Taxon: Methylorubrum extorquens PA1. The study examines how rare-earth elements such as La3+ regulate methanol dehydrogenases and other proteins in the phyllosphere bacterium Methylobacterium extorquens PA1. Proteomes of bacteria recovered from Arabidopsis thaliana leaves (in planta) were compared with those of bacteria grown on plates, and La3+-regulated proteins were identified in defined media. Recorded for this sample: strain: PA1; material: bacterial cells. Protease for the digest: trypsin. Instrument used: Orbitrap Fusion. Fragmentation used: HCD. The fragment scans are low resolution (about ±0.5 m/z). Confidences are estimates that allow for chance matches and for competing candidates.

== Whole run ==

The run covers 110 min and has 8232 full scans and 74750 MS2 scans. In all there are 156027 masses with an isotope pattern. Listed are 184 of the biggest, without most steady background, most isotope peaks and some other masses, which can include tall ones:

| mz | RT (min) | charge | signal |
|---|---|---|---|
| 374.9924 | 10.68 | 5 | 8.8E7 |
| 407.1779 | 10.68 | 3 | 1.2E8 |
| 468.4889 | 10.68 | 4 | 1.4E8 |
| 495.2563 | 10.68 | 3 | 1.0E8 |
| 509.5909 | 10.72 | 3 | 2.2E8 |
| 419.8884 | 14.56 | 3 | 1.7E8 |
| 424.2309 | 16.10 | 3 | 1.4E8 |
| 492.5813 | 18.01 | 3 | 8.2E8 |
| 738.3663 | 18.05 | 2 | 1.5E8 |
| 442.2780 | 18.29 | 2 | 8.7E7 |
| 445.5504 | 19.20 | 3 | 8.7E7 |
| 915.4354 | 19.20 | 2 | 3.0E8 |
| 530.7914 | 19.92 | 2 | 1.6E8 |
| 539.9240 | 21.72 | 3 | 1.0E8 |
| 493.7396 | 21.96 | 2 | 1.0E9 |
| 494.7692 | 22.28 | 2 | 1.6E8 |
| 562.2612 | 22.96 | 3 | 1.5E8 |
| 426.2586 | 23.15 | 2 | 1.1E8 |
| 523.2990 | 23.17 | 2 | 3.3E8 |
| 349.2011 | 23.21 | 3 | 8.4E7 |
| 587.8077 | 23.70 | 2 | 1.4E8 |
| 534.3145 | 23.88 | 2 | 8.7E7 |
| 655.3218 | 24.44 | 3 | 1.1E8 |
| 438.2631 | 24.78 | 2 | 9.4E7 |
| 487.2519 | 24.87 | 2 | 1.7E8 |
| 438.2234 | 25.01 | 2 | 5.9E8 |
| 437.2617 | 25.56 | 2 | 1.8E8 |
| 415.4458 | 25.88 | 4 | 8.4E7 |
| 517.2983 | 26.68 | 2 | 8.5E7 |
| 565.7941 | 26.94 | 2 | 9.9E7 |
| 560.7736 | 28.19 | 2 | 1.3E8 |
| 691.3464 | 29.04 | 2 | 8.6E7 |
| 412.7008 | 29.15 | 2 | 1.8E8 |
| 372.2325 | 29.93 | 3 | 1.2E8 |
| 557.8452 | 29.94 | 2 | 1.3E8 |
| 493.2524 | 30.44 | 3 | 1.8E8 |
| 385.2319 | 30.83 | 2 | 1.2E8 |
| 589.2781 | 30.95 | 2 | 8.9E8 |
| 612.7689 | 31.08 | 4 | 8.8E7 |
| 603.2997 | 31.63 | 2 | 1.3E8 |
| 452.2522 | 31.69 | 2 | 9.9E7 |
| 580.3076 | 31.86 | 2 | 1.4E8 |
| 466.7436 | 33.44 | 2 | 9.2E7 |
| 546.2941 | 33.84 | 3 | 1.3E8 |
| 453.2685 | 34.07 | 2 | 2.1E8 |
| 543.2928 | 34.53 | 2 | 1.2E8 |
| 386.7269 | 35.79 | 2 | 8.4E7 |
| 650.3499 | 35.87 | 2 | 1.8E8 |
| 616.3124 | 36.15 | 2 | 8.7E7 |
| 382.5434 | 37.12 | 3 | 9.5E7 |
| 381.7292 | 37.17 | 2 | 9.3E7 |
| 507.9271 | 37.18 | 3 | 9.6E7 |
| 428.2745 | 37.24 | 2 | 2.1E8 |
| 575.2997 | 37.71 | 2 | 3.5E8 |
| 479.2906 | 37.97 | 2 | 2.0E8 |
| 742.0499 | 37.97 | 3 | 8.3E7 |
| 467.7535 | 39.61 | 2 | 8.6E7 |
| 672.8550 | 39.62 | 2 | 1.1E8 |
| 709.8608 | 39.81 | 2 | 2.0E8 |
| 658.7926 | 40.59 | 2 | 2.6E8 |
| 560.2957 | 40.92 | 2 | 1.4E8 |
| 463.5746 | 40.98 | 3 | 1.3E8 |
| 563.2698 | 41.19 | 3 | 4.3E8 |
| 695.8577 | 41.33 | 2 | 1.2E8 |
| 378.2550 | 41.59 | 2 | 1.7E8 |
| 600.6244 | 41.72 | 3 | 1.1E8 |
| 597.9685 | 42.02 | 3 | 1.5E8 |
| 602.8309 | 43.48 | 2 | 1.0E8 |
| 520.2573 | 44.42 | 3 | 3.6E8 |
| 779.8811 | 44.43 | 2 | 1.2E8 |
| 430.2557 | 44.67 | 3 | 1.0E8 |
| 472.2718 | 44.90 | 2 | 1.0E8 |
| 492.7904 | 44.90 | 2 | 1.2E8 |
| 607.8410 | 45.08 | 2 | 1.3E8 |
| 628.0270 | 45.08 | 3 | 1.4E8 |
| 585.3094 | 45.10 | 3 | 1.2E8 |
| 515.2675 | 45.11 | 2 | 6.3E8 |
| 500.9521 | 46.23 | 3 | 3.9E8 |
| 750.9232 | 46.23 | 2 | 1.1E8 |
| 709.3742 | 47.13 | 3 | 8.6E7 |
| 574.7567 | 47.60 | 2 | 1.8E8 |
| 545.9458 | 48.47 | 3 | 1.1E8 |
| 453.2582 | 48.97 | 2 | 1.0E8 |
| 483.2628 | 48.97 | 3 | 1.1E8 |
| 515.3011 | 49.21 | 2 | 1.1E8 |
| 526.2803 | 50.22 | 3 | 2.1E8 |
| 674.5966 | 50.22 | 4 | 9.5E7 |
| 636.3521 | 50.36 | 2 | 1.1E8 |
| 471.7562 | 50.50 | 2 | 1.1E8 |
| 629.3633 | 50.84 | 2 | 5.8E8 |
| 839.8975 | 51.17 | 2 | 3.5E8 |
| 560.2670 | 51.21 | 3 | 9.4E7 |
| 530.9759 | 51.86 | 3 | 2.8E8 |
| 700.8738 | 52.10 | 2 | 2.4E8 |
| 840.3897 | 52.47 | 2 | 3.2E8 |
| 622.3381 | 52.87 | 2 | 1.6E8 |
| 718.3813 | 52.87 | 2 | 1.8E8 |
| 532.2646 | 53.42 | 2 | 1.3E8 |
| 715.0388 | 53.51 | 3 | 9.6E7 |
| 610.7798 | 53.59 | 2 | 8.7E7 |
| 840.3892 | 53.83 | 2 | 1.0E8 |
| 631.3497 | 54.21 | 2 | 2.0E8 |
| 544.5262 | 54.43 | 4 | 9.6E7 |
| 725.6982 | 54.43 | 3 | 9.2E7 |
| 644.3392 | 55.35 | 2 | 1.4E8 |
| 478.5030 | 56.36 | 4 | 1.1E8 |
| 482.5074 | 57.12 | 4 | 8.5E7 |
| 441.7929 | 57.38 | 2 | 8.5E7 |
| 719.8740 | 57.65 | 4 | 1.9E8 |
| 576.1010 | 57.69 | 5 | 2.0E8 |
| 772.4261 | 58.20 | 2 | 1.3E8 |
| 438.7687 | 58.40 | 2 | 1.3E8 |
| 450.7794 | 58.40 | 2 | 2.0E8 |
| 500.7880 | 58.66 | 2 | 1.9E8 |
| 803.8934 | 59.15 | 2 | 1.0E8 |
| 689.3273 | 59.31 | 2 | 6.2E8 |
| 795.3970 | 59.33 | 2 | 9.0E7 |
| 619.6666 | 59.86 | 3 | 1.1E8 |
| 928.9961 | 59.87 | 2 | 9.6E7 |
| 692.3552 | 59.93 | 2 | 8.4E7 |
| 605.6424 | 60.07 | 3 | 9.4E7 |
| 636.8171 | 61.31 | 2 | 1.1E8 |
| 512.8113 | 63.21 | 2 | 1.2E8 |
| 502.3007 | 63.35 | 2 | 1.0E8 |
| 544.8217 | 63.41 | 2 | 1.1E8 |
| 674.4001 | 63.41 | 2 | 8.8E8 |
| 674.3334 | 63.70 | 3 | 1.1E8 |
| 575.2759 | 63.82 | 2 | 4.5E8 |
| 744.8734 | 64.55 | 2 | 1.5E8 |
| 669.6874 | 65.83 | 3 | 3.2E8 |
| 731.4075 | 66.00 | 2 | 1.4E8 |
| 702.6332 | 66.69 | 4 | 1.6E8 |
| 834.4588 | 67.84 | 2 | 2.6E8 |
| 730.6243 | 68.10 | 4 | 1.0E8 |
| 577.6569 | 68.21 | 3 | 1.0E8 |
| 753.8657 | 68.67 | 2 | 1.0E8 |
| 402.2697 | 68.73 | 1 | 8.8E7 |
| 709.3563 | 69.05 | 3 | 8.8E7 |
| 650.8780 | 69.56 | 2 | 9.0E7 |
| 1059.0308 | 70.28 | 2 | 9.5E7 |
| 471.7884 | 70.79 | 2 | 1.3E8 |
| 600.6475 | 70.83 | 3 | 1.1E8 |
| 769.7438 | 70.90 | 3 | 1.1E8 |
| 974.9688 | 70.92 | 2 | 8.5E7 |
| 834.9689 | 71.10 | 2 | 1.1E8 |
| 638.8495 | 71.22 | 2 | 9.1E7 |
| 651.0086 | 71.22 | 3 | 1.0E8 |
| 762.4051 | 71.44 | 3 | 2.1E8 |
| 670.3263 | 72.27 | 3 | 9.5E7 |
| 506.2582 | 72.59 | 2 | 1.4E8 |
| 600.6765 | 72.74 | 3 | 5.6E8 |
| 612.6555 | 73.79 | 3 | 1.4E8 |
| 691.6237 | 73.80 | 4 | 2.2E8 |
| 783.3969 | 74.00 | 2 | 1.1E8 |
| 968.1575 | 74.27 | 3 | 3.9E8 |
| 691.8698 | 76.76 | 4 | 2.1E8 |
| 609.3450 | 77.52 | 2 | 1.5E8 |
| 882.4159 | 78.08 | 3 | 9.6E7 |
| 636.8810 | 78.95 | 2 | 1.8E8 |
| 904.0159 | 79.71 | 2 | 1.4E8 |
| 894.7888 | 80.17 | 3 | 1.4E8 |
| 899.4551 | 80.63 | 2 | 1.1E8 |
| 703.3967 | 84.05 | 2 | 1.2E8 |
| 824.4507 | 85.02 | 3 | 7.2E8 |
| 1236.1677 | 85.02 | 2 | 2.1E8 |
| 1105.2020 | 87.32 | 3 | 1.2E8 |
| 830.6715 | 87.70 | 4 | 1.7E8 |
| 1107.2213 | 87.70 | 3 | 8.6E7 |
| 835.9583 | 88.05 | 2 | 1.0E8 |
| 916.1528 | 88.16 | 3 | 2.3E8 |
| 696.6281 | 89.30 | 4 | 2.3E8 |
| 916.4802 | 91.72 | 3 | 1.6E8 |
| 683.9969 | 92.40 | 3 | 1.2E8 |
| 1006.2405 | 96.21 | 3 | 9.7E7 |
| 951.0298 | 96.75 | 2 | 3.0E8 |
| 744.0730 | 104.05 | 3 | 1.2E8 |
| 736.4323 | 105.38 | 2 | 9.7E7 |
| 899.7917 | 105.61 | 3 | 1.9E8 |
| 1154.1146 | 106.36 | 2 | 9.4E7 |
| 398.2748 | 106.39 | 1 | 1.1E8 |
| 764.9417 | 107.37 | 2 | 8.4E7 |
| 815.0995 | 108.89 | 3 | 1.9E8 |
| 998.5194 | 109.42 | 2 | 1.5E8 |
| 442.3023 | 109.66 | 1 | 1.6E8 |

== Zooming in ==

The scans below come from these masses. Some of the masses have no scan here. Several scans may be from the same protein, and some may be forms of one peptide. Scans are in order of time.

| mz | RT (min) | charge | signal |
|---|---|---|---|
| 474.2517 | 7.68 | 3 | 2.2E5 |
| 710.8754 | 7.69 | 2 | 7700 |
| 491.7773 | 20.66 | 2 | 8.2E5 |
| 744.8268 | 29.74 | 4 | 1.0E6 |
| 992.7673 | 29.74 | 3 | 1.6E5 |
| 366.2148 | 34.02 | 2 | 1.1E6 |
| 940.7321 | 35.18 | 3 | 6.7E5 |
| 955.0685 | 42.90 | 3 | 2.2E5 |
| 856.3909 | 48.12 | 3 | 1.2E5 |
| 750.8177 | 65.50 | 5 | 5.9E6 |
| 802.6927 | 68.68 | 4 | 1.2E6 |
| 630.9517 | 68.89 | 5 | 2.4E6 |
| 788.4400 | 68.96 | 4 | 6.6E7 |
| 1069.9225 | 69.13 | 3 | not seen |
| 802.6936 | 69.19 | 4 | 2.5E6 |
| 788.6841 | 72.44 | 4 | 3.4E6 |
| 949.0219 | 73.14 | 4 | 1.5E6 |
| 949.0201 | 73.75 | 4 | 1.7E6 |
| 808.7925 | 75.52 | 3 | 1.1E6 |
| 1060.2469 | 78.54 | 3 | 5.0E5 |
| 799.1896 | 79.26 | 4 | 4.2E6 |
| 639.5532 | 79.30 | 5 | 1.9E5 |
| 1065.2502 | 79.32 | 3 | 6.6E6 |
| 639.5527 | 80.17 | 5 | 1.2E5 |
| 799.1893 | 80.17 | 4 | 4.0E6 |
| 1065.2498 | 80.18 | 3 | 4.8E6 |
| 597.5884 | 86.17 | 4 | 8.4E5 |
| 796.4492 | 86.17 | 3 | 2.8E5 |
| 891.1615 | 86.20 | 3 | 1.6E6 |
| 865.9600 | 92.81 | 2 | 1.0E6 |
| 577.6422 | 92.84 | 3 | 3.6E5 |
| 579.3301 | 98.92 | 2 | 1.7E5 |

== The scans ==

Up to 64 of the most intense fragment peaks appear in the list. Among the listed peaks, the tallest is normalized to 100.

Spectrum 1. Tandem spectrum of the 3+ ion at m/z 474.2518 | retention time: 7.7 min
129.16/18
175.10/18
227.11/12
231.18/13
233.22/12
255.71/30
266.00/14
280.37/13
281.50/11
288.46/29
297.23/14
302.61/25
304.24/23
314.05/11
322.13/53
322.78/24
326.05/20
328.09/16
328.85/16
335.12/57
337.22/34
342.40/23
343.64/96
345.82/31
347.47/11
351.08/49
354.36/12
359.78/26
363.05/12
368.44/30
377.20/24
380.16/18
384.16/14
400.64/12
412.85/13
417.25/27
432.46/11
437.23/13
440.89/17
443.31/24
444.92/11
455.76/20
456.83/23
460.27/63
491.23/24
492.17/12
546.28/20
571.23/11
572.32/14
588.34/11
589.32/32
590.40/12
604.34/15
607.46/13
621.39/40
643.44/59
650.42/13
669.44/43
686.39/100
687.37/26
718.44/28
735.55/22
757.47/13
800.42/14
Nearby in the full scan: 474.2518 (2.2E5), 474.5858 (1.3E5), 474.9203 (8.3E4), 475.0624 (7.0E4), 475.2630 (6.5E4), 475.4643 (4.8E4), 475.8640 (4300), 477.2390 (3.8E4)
Peak annotations:
175.10: y1 +R
460.27: y3 +NK[+43.0058]
589.32: y4 +E
686.39: y5 +P
343.64: y5++
800.42: y6 +N
400.64: y6++
380.16: b3 +KHN
621.39: b5 +LQ
368.44: b6++ +N
572.32: y4-NH3
590.40: y4 13C
687.37: y5 13C
Candidates:
  KHNLQNPENK[+43.0058]R [90%]

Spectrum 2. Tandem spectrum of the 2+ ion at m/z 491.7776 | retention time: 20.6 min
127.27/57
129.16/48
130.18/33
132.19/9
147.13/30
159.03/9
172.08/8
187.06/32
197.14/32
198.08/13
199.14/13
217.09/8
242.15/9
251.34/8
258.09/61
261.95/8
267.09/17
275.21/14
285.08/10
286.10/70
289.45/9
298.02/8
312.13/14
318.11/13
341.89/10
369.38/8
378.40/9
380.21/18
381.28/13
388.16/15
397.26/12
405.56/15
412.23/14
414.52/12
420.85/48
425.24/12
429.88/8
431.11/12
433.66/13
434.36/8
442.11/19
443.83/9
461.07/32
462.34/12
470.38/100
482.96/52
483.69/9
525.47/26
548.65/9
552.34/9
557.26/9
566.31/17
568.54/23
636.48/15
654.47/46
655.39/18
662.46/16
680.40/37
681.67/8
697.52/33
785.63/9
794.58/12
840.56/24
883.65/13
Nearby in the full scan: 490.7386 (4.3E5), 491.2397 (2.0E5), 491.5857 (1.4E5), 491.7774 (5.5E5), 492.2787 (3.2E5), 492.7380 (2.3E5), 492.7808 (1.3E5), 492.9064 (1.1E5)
Peak annotations:
147.13: y1 +K
275.21: y2 +K
388.16: y3 +I
525.47: y4 +H
654.47: y5 +E
840.56: y6 +W
420.85: y6++
129.16: y1-H2O
636.48: y5-H2O
482.96: prec-H2O++
159.03: immonium W
655.39: y5 13C
Candidates:
  [+43.0058]-VWEHIKK [70%]
  VWEHIK[+43.0058]K [15%]
The site of the modification is ambiguous.

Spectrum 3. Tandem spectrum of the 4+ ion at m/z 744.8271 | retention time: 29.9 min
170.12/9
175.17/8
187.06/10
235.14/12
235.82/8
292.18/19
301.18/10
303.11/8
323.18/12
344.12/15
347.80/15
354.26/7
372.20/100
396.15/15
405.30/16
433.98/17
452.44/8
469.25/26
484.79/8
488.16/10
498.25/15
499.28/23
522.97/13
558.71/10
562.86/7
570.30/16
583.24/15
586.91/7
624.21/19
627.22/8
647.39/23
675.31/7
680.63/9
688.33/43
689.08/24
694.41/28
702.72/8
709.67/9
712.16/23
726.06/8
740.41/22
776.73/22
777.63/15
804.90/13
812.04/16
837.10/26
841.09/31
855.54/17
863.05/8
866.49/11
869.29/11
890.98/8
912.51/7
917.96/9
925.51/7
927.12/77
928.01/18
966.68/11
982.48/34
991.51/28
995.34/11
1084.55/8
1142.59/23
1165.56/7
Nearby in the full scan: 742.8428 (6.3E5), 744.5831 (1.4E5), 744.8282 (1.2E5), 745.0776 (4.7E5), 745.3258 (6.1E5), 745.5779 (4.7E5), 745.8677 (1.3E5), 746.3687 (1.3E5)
Peak annotations:
175.17: y1 +R
499.28: y4 +PQV
570.30: y5 +A
1165.56: y10
583.24: y10++
647.39: y12++ +GA
841.09: y15++ +EEE
927.12: y17++ +GD
991.51: y18++ +E
1084.55: y20++ +GE
869.29: y24+++
301.18: b3 +RGS
372.20: b4 +A
469.25: b5 +P
235.14: b5++
694.41: b7 +PQ
347.80: b7++
405.30: b8++ +D
866.49: b9 +G
433.98: b9++
995.34: b10 +E
498.25: b10++
562.86: b11++ +E
982.48: y18-H2O++
354.26: b4-H2O
740.41: prec-H2O++++
Candidates:
  RGSAPPQDGEEGDEEEGAEAEHEAPQVR [99%]

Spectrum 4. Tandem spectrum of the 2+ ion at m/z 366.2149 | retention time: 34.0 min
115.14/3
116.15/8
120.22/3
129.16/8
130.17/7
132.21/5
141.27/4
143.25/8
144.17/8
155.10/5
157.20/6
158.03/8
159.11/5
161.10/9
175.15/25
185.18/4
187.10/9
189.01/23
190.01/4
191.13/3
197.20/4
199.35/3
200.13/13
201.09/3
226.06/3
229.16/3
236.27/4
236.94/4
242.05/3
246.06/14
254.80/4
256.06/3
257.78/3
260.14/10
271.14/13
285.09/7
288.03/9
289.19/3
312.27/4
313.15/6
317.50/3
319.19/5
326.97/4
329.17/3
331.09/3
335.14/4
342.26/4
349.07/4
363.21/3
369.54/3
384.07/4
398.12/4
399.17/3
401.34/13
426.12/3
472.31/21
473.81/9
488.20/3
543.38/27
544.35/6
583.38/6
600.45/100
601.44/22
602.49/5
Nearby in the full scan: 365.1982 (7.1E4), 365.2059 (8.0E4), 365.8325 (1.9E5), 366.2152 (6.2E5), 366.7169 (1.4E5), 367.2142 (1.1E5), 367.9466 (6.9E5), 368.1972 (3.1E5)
Peak annotations:
175.15: y1 +R
401.34: y3 +LL
472.31: y4 +A
543.38: y5 +A
600.45: y6 +G
189.01: b2 +MG
260.14: b3 +A
331.09: b4 +A
158.03: y1-NH3
271.14: y2-NH3
583.38: y6-NH3
242.05: b3-H2O
313.15: b4-H2O
161.10: a2
544.35: y5 13C
601.44: y6 13C
Candidates:
  MGAALLR [99%]

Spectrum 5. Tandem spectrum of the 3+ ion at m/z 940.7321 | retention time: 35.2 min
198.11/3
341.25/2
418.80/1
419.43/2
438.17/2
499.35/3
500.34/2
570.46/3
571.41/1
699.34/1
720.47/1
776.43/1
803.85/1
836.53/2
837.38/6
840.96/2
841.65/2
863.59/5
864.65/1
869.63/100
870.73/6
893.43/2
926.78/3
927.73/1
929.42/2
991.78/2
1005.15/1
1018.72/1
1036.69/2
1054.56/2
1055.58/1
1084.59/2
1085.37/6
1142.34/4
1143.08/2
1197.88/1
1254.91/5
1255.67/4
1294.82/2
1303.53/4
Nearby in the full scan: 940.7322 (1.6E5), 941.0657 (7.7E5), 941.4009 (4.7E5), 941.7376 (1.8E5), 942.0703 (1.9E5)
Compared with scan 3, the neutral mass is about 156.10 Da lighter. Shared peaks include that scan's y4, y5, y17++ and y20++.
Peak annotations:
499.35: y4
570.46: y5 +A
836.53: y7 +HE
926.78: y17++
1084.59: y20++ +GEE
1142.34: y21++ +D
1254.91: y23++ +PQ
1303.53: y24++ +P
198.11: b3-H2O
571.41: y5 13C
Candidates:
  GSAPPQDGEEGDEEEGAEAEHEAPQVR [99%]

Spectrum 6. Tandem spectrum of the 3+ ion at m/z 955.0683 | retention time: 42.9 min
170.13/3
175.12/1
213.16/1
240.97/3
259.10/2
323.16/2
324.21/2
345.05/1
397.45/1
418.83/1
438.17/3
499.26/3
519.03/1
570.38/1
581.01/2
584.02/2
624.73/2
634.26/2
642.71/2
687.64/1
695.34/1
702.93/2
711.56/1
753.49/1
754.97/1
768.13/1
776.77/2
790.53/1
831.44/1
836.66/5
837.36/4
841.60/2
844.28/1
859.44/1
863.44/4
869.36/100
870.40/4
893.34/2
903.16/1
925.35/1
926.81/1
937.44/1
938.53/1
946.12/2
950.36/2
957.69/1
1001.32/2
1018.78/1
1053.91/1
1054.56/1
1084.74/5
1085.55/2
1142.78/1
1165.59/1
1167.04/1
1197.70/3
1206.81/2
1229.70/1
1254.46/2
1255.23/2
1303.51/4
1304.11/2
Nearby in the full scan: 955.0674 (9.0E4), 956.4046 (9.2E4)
Relative to scan 5, this peptide measures about 43.01 Da heavier. Recurring here: that scan's y4, y20++ and y24++.
Peak annotations:
499.26: y4
1084.74: y20++
1303.51: y24++
869.36: y24+++
259.10: b3 +[+43.0058]-GSA
170.13: b2-H2O
240.97: b3-H2O
Candidates:
  [+43.0058]-GSAPPQDGEEGDEEEGAEAEHEAPQVR [85%]

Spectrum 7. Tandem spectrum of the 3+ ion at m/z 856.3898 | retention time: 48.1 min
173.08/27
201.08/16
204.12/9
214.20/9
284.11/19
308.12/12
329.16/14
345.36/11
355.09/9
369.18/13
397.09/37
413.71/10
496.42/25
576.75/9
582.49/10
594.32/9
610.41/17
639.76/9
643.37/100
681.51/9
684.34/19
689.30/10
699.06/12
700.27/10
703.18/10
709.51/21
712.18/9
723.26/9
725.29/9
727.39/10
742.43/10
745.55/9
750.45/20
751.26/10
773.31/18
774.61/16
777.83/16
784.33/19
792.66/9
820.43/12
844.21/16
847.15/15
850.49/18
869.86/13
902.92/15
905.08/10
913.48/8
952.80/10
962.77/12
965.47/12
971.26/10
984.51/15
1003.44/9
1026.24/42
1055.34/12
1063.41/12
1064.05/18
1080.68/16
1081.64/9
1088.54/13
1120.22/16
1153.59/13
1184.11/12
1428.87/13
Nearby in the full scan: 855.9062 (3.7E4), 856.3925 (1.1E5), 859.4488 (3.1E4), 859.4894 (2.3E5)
Peak annotations:
965.47: y8
962.77: y17++
1063.41: y19++ +MA
709.51: y19+++
1120.22: y20++ +I
1184.11: y21++ +Q
201.08: b2 +TV
329.16: b3 +Q
773.31: b7
1026.24: b9 +RP
1153.59: b21++
173.08: a2
Candidates:
  TVQIMAERPDGTM[+15.9949]GVDEC[+57.0215]EAVSR [65%]
  TVQIM[+15.9949]AERPDGTMGVDEC[+57.0215]EAVSR [35%]
The site of the modification is ambiguous.

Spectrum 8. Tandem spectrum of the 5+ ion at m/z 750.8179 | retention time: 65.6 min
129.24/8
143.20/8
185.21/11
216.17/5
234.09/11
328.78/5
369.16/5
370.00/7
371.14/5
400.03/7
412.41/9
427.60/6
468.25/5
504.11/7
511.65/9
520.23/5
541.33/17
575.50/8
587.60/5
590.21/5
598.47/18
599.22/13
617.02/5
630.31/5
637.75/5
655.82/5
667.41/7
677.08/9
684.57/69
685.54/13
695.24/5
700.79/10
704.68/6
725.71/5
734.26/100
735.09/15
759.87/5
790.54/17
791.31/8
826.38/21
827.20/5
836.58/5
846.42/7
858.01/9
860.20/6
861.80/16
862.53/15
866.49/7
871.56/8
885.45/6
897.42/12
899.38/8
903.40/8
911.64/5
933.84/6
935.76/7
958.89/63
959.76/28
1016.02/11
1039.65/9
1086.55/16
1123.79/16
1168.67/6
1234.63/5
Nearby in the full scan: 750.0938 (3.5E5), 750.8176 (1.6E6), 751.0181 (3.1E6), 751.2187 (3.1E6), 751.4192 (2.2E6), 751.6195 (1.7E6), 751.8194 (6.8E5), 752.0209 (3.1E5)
Peak annotations:
234.09: y2 +SK
871.56: y8
541.33: y10++ +PL
598.47: y11++ +N
684.57: y13++ +GD
734.26: y14++ +V
790.54: y15++ +I
143.20: b2 +AA
911.64: b10
1039.65: b11 +Q
958.89: b19++
677.08: b20+++ +L
700.79: b21+++ +A
1086.55: b22++ +A
129.24: y1-H2O
216.17: y2-H2O
861.80: y17++ or y25+++
Candidates:
  AASGTKPNALQQPLKPSPELAAIVGDNPLPRGEVVSK [99%]

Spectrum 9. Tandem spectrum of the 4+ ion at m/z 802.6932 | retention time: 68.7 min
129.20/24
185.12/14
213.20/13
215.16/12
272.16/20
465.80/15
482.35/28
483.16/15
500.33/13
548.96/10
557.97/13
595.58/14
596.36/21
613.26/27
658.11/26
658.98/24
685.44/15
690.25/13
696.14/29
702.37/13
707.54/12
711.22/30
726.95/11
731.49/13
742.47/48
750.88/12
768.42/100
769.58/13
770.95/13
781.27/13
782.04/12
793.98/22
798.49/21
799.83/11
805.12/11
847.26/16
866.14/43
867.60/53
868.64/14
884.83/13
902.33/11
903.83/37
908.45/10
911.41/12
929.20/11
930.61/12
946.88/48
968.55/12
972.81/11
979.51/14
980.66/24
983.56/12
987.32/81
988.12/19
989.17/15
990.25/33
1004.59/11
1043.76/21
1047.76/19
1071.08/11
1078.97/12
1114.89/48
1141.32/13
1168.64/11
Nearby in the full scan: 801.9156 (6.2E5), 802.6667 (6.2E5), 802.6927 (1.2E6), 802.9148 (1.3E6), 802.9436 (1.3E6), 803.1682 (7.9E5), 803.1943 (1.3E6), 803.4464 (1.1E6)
Peak annotations: none
Candidates: unknown

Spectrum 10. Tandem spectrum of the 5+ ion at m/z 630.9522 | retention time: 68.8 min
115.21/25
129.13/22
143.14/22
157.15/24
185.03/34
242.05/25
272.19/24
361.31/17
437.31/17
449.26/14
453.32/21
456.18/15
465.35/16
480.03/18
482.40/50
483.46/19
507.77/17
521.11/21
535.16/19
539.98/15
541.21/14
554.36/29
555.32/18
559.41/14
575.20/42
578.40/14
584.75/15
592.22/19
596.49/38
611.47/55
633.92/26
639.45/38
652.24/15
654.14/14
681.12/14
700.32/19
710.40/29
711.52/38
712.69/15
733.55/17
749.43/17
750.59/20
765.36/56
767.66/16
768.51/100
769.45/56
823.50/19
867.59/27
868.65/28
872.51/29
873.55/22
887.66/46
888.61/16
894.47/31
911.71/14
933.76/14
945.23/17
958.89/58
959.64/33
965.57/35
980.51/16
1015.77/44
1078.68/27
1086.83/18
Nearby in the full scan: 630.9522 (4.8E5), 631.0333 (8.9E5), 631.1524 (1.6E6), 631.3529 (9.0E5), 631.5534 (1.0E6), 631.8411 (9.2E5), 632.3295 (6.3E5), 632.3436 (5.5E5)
Against scan 8, the neutral mass is about 599.33 Da lighter. The peaks in common include scan 8's b2, b10 and b19++. Moved by the same mass: scan 8's y8 to 272.19 (y2 here).
Peak annotations:
272.19: y2 +PR
482.40: y4 +PL
596.49: y5 +N
711.52: y6 +D
768.51: y7 +G
867.59: y8 +V
980.51: y9 +I
823.50: y16++
887.66: y17++ +K
143.14: b2 +AA
911.71: b10
958.89: b19++
639.45: b19+++
465.35: y4-NH3
578.40: y5-H2O
710.40: b8-NH3
115.21: a2
894.47: b18++ or b10-NH3
483.46: y4 13C
712.69: y6 13C
769.45: y7 13C
Candidates:
  AASGTKPNALQQPLKPSPELAAIVGDNPLPR [99%]

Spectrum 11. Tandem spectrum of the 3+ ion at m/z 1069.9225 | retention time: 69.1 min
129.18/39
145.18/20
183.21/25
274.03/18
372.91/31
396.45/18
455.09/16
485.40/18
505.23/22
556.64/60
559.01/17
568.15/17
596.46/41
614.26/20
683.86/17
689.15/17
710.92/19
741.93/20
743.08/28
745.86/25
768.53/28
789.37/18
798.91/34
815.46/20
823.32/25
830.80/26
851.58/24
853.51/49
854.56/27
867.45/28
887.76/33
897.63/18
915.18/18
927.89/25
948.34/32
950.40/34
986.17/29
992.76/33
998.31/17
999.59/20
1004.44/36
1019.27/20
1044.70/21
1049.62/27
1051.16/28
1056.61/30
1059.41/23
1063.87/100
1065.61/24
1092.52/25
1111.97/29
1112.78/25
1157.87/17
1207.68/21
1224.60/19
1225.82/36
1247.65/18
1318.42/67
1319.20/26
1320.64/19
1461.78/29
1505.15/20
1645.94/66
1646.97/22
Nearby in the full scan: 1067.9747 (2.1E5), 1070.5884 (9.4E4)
Peak annotations: none
Candidates: none found

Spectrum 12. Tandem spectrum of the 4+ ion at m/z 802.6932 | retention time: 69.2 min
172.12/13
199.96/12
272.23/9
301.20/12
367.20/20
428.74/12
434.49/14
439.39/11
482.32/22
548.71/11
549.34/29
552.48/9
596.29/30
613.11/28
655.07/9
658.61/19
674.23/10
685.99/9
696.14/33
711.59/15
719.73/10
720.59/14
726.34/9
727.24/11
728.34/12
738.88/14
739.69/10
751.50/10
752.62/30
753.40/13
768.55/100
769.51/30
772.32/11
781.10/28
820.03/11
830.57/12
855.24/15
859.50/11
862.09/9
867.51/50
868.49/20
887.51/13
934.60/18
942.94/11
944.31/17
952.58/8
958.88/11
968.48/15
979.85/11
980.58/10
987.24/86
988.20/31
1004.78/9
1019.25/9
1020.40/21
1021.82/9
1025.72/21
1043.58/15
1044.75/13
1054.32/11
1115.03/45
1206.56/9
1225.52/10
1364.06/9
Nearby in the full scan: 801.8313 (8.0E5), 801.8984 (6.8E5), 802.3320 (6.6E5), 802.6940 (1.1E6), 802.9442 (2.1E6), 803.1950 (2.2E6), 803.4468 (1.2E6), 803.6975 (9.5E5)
Against scan 10, the neutral mass is about 57.02 Da heavier. The peaks in common include that scan's y2, y4, y5, y6, y7, y8, y9 and y17++. Shifted by that mass, divided by the ion's charge: that scan's b2 to 199.96, b10 to 968.48, b19++ to 987.24, b19+++ to 658.61.
Peak annotations:
272.23: y2 +PR
482.32: y4 +PL
596.29: y5 +N
711.59: y6 +D
768.55: y7 +G
867.51: y8 +V
434.49: y8++
980.58: y9 +I
887.51: y17++
944.31: y18++ +L
199.96: b2 +[+57.0215]-AA
968.48: b10
613.11: b12++ +QQ
830.57: b16++
987.24: b19++ +SPE
658.61: b19+++
1043.58: b20++ +L
696.14: b20+++
1115.03: b22++ +AA
1364.06: b27++
979.85: b29+++ +PL
367.20: y3-H2O
1206.56: b12-H2O
172.12: a2
769.51: y7 13C
868.49: y8 13C
Candidates:
  [+57.0215]-AASGTKPNALQQPLKPSPELAAIVGDNPLPR [60%]

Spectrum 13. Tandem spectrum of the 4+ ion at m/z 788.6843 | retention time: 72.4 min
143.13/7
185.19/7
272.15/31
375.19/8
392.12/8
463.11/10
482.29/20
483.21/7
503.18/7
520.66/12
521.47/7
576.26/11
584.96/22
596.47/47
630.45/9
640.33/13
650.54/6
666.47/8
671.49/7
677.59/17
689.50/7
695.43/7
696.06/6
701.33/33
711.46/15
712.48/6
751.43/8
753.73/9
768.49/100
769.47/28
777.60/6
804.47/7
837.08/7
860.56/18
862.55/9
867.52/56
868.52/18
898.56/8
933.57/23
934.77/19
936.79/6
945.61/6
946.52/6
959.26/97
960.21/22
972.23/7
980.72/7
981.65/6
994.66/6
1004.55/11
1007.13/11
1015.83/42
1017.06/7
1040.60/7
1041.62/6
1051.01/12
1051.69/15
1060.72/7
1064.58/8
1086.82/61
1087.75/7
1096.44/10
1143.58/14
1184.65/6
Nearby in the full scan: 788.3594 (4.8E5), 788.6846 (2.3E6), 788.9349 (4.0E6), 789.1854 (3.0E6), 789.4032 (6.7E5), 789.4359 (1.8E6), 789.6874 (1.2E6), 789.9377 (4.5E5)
Against scan 10, this peptide measures about 0.98 Da heavier. Recurring here: that scan's b19++, y2, y4, y5, y6, y7, y8 and y9.
Peak annotations:
272.15: y2 +PR
482.29: y4 +PL
596.47: y5 +N
711.46: y6 +D
768.49: y7 +G
867.52: y8 +V
980.72: y9 +I
1051.69: y10 +A
143.13: b2 +AA
1040.60: b11
584.96: b12++ +Q
959.26: b19++
1015.83: b20++ +L
677.59: b20+++
1051.01: b21++ +A
701.33: b21+++
1086.82: b22++ +A
1143.58: b23++ +I
751.43: y7-NH3
837.08: b17-H2O++
483.21: y4 13C
712.48: y6 13C
769.47: y7 13C
868.52: y8 13C
Candidates:
  AASGTKPN[+0.9840]ALQQPLKPSPELAAIVGDNPLPR [60%]
  AASGTKPNALQ[+0.9840]QPLKPSPELAAIVGDNPLPR [25%]
The site of the modification is ambiguous.

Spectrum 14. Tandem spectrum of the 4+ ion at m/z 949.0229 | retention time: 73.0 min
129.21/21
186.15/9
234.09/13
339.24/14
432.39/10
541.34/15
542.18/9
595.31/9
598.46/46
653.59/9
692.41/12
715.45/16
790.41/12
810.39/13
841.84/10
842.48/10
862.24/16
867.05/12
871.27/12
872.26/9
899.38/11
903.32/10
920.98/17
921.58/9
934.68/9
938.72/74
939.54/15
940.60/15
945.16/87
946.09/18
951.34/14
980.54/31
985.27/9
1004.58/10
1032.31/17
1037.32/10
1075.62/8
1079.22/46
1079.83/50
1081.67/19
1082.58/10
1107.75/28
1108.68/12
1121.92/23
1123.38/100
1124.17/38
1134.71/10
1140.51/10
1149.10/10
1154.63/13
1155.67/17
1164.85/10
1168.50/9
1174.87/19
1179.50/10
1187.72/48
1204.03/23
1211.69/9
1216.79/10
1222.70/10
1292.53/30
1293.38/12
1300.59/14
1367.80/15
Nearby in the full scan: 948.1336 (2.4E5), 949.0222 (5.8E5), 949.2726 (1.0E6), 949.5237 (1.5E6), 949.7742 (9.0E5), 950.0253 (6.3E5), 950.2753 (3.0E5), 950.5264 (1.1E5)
Compared with scan 8, this peptide measures about 43.01 Da heavier. Recurring here: that scan's y2, y8, y11++ and y15++. Shifted by that mass, divided by the ion's charge: scan 8's b2 to 186.15, b22++ to 1107.75.
Peak annotations:
234.09: y2 +SK
432.39: y4 +VV
871.27: y8
1081.67: y10 +PL
598.46: y11++ +N
1367.80: y13 +GD
790.41: y15++ +IV
1123.38: y22++
1292.53: y25++ +PLK
1079.22: y31+++
186.15: b2 +[+43.0058]-AA
1107.75: b22++
541.34: b6-H2O or y10++
867.05: b17++ or b26+++
Candidates:
  [+43.0058]-AASGTKPNALQQPLKPSPELAAIVGDNPLPRGEVVSK [70%]

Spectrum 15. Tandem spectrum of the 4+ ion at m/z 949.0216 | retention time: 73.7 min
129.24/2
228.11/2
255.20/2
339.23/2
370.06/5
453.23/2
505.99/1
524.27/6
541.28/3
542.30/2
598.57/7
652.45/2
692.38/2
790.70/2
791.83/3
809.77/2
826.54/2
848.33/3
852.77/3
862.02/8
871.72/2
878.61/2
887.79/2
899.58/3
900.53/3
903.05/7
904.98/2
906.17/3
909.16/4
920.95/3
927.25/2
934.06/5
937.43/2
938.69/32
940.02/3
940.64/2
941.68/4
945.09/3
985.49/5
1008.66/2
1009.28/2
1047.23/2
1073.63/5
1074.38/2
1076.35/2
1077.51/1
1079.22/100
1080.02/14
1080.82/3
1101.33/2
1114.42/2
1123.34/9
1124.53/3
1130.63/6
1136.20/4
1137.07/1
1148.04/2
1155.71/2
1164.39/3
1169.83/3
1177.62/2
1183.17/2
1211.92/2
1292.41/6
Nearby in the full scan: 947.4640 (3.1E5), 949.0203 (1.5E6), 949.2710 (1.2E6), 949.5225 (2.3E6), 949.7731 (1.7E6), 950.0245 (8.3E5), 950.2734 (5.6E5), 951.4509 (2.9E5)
Peak annotations:
598.57: y11++
1123.34: y22++
1292.41: y25++ +PLK
1079.22: y31+++
1164.39: b23++
Candidates:
  [+43.0058]-AASGTKPNALQQPLKPSPELAAIVGDNPLPRGEVVSK [25%]
  AASGTK[+43.0058]PNALQQPLKPSPELAAIVGDNPLPRGEVVSK [10%]
The site of the modification is ambiguous.

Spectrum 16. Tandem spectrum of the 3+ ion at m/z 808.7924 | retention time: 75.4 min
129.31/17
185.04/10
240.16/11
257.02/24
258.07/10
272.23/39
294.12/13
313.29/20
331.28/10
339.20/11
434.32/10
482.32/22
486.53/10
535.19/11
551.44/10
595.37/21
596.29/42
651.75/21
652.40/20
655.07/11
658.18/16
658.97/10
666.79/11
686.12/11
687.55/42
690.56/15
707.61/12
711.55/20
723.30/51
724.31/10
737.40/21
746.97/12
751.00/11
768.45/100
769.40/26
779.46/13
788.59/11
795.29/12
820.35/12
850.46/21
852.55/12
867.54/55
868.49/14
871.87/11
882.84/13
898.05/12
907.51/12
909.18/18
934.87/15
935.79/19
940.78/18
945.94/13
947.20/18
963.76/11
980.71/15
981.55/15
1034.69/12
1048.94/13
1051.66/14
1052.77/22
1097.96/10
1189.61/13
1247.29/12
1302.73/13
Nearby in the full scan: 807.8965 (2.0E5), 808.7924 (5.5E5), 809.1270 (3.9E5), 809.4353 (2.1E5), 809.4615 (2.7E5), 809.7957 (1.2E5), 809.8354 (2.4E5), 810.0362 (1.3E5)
Relative to scan 10, this peptide measures about 726.37 Da lighter. The peaks in common include that scan's y2, y4, y5, y6, y7, y8 and y9. Moved by the same mass, divided by the ion's charge: that scan's b19++ to 595.37 (b11++ here).
Peak annotations:
272.23: y2 +PR
482.32: y4 +PL
596.29: y5 +N
711.55: y6 +D
768.45: y7 +G
867.54: y8 +V
434.32: y8++
980.71: y9 +I
1051.66: y10 +A
313.29: b3 +ALQ
595.37: b11++
1302.73: b12 +L
687.55: b13++ +A
723.30: b14++ +A
850.46: y8-NH3
779.46: b7 or b15++
769.40: y7 13C
868.49: y8 13C
Candidates:
  ALQQPLKPSPELAAIVGDNPLPR [99%]

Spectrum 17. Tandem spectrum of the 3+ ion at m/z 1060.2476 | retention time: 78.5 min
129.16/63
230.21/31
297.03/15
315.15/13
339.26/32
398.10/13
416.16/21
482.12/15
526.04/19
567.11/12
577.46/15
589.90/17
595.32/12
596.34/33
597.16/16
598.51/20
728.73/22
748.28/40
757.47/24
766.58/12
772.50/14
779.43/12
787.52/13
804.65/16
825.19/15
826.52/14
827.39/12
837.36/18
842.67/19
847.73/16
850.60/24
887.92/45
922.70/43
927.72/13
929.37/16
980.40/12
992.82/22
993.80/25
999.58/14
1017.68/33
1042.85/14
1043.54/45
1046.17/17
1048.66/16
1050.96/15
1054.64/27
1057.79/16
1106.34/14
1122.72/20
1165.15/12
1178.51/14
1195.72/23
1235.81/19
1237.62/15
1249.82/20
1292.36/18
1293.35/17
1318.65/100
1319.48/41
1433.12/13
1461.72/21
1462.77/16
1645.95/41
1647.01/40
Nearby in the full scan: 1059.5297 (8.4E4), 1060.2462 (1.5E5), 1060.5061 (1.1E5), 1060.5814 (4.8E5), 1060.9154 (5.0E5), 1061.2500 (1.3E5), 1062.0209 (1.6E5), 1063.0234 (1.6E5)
Compared with scan 10, this peptide measures about 28.00 Da heavier. Shared peaks include scan 10's y5, y9 and y17++.
Peak annotations:
596.34: y5
980.40: y9
1122.72: y11 +AA
1235.81: y12 +L
1645.95: y16
887.92: y17++ +K
992.82: y19++ +PL
1318.65: y25++
1433.12: y27++ +TK
315.15: b4
416.16: b5 +T
826.52: b9
1195.72: b12 +LQQ
598.51: b12++
804.65: b24+++
1292.36: b26++ +GD
297.03: b4-H2O
398.10: b5-H2O
1178.51: b12-NH3
230.21: a3
850.60: b17-H2O++ or y8-NH3
1461.72: y14 or y28++
1054.64: prec-H2O+++
597.16: y5 13C
1647.01: y16 13C
Candidates:
  [+27.9949]-AASGTKPNALQQPLKPSPELAAIVGDNPLPR [75%]

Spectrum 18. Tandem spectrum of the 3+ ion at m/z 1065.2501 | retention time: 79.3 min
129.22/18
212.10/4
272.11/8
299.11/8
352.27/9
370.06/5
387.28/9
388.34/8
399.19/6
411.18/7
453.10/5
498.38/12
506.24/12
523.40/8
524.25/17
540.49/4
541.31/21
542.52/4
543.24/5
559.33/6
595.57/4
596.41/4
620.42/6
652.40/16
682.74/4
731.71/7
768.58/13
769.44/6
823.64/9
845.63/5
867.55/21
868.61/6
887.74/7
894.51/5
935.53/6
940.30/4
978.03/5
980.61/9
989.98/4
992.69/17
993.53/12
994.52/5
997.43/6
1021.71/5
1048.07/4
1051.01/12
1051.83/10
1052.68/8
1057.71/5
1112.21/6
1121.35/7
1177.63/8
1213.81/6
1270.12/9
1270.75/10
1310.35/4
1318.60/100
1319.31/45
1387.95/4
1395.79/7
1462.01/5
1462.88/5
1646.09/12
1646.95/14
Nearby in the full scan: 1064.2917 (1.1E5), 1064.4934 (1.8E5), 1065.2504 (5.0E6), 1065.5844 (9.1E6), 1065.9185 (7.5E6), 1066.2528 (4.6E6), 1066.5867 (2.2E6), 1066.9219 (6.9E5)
Compared with scan 10, the neutral mass is about 43.00 Da heavier. The peaks in common include scan 10's y5, y7, y8 and y17++.
Peak annotations:
596.41: y5
768.58: y7 +GD
867.55: y8 +V
1462.01: y14
731.71: y14++
887.74: y17++ +KPS
992.69: y19++ +PL
1177.63: y22++ +LQQ
1270.12: y24++ +NA
1318.60: y25++ +P
559.33: b6
1213.81: b24++
823.64: y16++ or b16++
1646.09: y16 or b16
769.44: y7 13C
868.61: y8 13C
1462.88: y14 13C
Candidates:
  AASGTK[+43.0058]PNALQQPLKPSPELAAIVGDNPLPR [90%]

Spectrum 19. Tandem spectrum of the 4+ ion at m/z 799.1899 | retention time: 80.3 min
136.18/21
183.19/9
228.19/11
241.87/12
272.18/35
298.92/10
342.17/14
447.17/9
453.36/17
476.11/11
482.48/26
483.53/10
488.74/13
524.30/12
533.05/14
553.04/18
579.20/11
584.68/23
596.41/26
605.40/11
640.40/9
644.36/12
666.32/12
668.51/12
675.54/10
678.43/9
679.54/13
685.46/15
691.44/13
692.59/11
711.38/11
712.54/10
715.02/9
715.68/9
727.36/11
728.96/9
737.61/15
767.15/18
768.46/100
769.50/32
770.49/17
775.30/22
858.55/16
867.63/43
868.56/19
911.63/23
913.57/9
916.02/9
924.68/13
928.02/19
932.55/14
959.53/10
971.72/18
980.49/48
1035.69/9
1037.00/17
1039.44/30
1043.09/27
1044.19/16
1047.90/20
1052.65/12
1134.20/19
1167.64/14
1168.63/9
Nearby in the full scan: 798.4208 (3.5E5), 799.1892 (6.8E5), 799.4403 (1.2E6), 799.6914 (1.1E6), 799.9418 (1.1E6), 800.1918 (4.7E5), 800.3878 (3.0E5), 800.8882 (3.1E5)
Same neutral mass as scan 18, at another charge. A modification may sit on another residue here, which would move the fragments between the two sites. Shared peaks include that scan's y5, y7 and y8.
Peak annotations:
272.18: y2 +PR
482.48: y4 +PL
241.87: y4++
596.41: y5 +N
711.38: y6 +D
768.46: y7 +G
867.63: y8 +V
980.49: y9 +I
644.36: y18+++
727.36: b8
911.63: b10 +AL
1039.44: b11 +Q
1167.64: b12 +Q
584.68: b12++
1037.00: b20++
775.30: y15++ or b15++
483.53: y4 13C
769.50: y7 13C
868.56: y8 13C
1168.63: b12 13C
Candidates:
  AASGTKPNALQQPLK[+43.0058]PSPELAAIVGDNPLPR [85%]

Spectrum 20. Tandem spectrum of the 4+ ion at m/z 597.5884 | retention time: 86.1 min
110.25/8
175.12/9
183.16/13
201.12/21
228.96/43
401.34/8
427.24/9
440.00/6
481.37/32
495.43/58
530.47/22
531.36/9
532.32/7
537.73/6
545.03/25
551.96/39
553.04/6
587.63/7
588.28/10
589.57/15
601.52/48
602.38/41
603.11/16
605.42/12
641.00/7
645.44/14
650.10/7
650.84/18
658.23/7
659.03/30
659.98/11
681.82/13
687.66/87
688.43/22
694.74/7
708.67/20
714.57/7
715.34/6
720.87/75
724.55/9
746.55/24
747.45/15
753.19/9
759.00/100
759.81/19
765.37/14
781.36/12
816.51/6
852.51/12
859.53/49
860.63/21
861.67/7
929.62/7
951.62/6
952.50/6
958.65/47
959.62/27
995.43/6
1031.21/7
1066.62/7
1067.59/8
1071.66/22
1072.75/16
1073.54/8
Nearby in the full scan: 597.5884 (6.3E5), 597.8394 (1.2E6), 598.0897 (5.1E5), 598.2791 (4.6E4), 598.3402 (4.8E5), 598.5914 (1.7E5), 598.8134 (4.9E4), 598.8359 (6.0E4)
Peak annotations:
175.12: y1 +R
401.34: y3 +LI
530.47: y4 +E
645.44: y5 +D
746.55: y6 +T
859.53: y7 +L
958.65: y8 +V
1071.66: y9 +L
687.66: y18+++
720.87: y19+++ +V
759.00: y20+++ +D
228.96: b2 +ID
659.03: b12++
765.37: b14++ +LV
929.62: b17++ +LTD
724.55: y13-H2O++
650.10: b12-H2O++
951.62: a9
201.12: a2 or y3++
110.25: immonium H
531.36: y4 13C
747.45: y6 13C
860.63: y7 13C
959.62: y8 13C
1072.75: y9 13C
Candidates:
  IDVPLRDLGEAHLVLTDELIR [99%]

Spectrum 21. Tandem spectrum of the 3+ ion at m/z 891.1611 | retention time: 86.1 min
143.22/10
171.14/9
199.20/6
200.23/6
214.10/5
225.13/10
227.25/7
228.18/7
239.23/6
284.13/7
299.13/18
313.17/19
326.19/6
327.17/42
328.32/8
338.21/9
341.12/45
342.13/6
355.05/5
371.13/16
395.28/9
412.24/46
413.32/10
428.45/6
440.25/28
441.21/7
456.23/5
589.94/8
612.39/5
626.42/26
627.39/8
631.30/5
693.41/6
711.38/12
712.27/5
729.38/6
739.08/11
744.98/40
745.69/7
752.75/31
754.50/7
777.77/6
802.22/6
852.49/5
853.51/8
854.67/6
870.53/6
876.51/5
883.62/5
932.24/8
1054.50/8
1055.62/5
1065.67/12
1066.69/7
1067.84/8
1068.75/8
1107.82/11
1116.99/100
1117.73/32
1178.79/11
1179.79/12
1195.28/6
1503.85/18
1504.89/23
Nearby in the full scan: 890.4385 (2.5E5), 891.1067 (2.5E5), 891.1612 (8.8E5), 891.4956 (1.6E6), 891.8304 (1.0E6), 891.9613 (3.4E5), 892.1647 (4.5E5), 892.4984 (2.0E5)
Peak annotations:
626.42: y6
754.50: y7 +K
853.51: y8 +V
1065.67: y10 +PD
1178.79: y11 +L
589.94: y11++
1503.85: y14 +PID
752.75: y14++
802.22: y15++ +V
1067.84: y21++
1116.99: y22++ +P
744.98: y22+++
171.14: b2 +GI
284.13: b3 +I
341.12: b4 +G
440.25: b5 +V
1107.82: y22-H2O++
143.22: a2
412.24: a5
313.17: a4 or b7++
441.21: b5 13C
627.39: y6 13C
1066.69: y10 13C
Candidates:
  GIIGVPSADGTTVPIDLPDVKPGLPSR [99%]

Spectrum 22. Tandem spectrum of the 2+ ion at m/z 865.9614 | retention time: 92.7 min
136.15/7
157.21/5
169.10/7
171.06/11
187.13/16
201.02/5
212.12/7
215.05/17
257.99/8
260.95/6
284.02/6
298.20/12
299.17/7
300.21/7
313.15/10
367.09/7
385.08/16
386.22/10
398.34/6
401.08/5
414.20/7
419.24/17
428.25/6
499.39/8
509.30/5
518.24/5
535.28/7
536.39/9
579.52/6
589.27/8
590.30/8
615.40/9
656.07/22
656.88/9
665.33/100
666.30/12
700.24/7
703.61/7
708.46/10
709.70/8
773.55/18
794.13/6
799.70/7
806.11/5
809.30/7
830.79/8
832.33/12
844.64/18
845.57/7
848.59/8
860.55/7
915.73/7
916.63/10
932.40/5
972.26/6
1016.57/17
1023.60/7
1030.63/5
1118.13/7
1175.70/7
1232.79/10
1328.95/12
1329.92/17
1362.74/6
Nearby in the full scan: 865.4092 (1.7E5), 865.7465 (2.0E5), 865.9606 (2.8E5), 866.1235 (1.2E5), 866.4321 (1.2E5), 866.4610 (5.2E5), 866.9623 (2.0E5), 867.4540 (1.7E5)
Peak annotations:
419.24: y3 +LMR
518.24: y4 +V
589.27: y5 +A
773.55: y7 +AL
844.64: y8 +A
915.73: y9 +A
1016.57: y10 +T
1328.95: y14
665.33: y14++
708.46: y15++ +S
215.05: b2 +DV
157.21: y1-H2O
656.07: y14-H2O++
298.20: b3-H2O
385.08: b4-H2O
187.13: a2
845.57: y8 13C
Candidates:
  DVTSPGGTTAAALAVLMR [99%]

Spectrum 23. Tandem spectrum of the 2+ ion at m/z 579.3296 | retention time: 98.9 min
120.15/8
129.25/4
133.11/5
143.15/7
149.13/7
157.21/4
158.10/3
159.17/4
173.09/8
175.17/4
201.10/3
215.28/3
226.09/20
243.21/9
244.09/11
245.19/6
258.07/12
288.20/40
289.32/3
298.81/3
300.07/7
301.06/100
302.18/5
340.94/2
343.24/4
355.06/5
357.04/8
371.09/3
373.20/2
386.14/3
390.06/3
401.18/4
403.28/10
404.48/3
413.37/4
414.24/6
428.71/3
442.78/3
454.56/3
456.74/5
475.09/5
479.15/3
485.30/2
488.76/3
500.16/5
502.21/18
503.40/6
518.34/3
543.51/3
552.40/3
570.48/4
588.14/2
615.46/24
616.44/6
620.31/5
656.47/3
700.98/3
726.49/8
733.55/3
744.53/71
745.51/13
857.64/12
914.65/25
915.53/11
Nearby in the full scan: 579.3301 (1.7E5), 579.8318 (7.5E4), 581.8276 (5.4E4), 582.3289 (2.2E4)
Peak annotations: none
Candidates: none found

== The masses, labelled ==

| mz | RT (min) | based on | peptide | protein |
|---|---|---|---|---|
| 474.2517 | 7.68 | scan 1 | KHNLQNPENK[+43.0058]R | DM2 domain-containing protein (A0A1S1P1F2) |
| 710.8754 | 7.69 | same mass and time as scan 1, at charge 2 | KHNLQNPENK[+43.0058]R | DM2 domain-containing protein (A0A1S1P1F2) |
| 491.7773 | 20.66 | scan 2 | [+43.0058]-VWEHIKK (site uncertain) | DM2 domain-containing protein (A0A1S1P1F2) |
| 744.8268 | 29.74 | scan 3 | RGSAPPQDGEEGDEEEGAEAEHEAPQVR | rimP |
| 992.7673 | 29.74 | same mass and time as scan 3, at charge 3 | RGSAPPQDGEEGDEEEGAEAEHEAPQVR | rimP |
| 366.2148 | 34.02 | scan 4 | MGAALLR | proC |
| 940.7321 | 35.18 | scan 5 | GSAPPQDGEEGDEEEGAEAEHEAPQVR | rimP |
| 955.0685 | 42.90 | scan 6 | [+43.0058]-GSAPPQDGEEGDEEEGAEAEHEAPQVR | rimP |
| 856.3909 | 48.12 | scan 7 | TVQIMAERPDGTM[+15.9949]GVDEC[+57.0215]EAVSR (site uncertain) | rimP |
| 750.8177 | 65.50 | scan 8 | AASGTKPNALQQPLKPSPELAAIVGDNPLPRGEVVSK | DM2 domain-containing protein (A0A1S1P1F2) |
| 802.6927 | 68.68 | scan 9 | no label | - |
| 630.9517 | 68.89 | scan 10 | AASGTKPNALQQPLKPSPELAAIVGDNPLPR | DM2 domain-containing protein (A0A1S1P1F2) |
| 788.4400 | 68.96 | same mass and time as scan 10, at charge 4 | AASGTKPNALQQPLKPSPELAAIVGDNPLPR | DM2 domain-containing protein (A0A1S1P1F2) |
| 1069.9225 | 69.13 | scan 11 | no label | - |
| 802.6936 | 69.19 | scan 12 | [+57.0215]-AASGTKPNALQQPLKPSPELAAIVGDNPLPR (uncertain) | DM2 domain-containing protein (A0A1S1P1F2), if the peptide is right |
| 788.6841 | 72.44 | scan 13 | AASGTKPN[+0.9840]ALQQPLKPSPELAAIVGDNPLPR (site uncertain) | DM2 domain-containing protein (A0A1S1P1F2) |
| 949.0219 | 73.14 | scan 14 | [+43.0058]-AASGTKPNALQQPLKPSPELAAIVGDNPLPRGEVVSK (uncertain) | DM2 domain-containing protein (A0A1S1P1F2), if the peptide is right |
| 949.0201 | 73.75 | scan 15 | [+43.0058]-AASGTKPNALQQPLKPSPELAAIVGDNPLPRGEVVSK (only a guess) | DM2 domain-containing protein (A0A1S1P1F2), if the peptide is right |
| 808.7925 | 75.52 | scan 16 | ALQQPLKPSPELAAIVGDNPLPR | DM2 domain-containing protein (A0A1S1P1F2) |
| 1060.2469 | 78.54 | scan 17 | [+27.9949]-AASGTKPNALQQPLKPSPELAAIVGDNPLPR (uncertain) | DM2 domain-containing protein (A0A1S1P1F2), if the peptide is right |
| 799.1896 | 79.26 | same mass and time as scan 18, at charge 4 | AASGTK[+43.0058]PNALQQPLKPSPELAAIVGDNPLPR | DM2 domain-containing protein (A0A1S1P1F2) |
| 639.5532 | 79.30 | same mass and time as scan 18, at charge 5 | AASGTK[+43.0058]PNALQQPLKPSPELAAIVGDNPLPR | DM2 domain-containing protein (A0A1S1P1F2) |
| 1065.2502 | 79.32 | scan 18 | AASGTK[+43.0058]PNALQQPLKPSPELAAIVGDNPLPR | DM2 domain-containing protein (A0A1S1P1F2) |
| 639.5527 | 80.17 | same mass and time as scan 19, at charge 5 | AASGTKPNALQQPLK[+43.0058]PSPELAAIVGDNPLPR | DM2 domain-containing protein (A0A1S1P1F2) |
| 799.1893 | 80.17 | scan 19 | AASGTKPNALQQPLK[+43.0058]PSPELAAIVGDNPLPR | DM2 domain-containing protein (A0A1S1P1F2) |
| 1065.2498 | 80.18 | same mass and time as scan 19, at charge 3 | AASGTKPNALQQPLK[+43.0058]PSPELAAIVGDNPLPR | DM2 domain-containing protein (A0A1S1P1F2) |
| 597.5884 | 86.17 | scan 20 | IDVPLRDLGEAHLVLTDELIR | rimP |
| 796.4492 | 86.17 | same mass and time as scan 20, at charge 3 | IDVPLRDLGEAHLVLTDELIR | rimP |
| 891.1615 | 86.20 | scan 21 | GIIGVPSADGTTVPIDLPDVKPGLPSR | rimP |
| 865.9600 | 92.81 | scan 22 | DVTSPGGTTAAALAVLMR | proC |
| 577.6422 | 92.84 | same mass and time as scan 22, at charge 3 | DVTSPGGTTAAALAVLMR | proC |
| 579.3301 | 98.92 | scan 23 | no label | - |

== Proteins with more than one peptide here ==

- Scans 1, 2, 8, 10, 13, 16, 18 and 19: 5 peptides of DM2 domain-containing protein (BK022_22630, A0A1S1P1F2, Methylorubrum extorquens). These scans cover residues 25-78 of its 110 residues. Scans 12, 14, 15 and 17 may belong here too.
- Scans 3, 5, 6, 7, 20 and 21: 5 peptides of Ribosome maturation factor RimP (rimP, A9W685, Methylorubrum extorquens). These scans cover residues 46-68, 127-174 and 179-206 of its 251 residues.
- Scans 4 and 22: 2 peptides of Pyrroline-5-carboxylate reductase (proC, B7KZT2, Methylorubrum extorquens). These scans cover residues 23-29 and 236-253 of its 277 residues.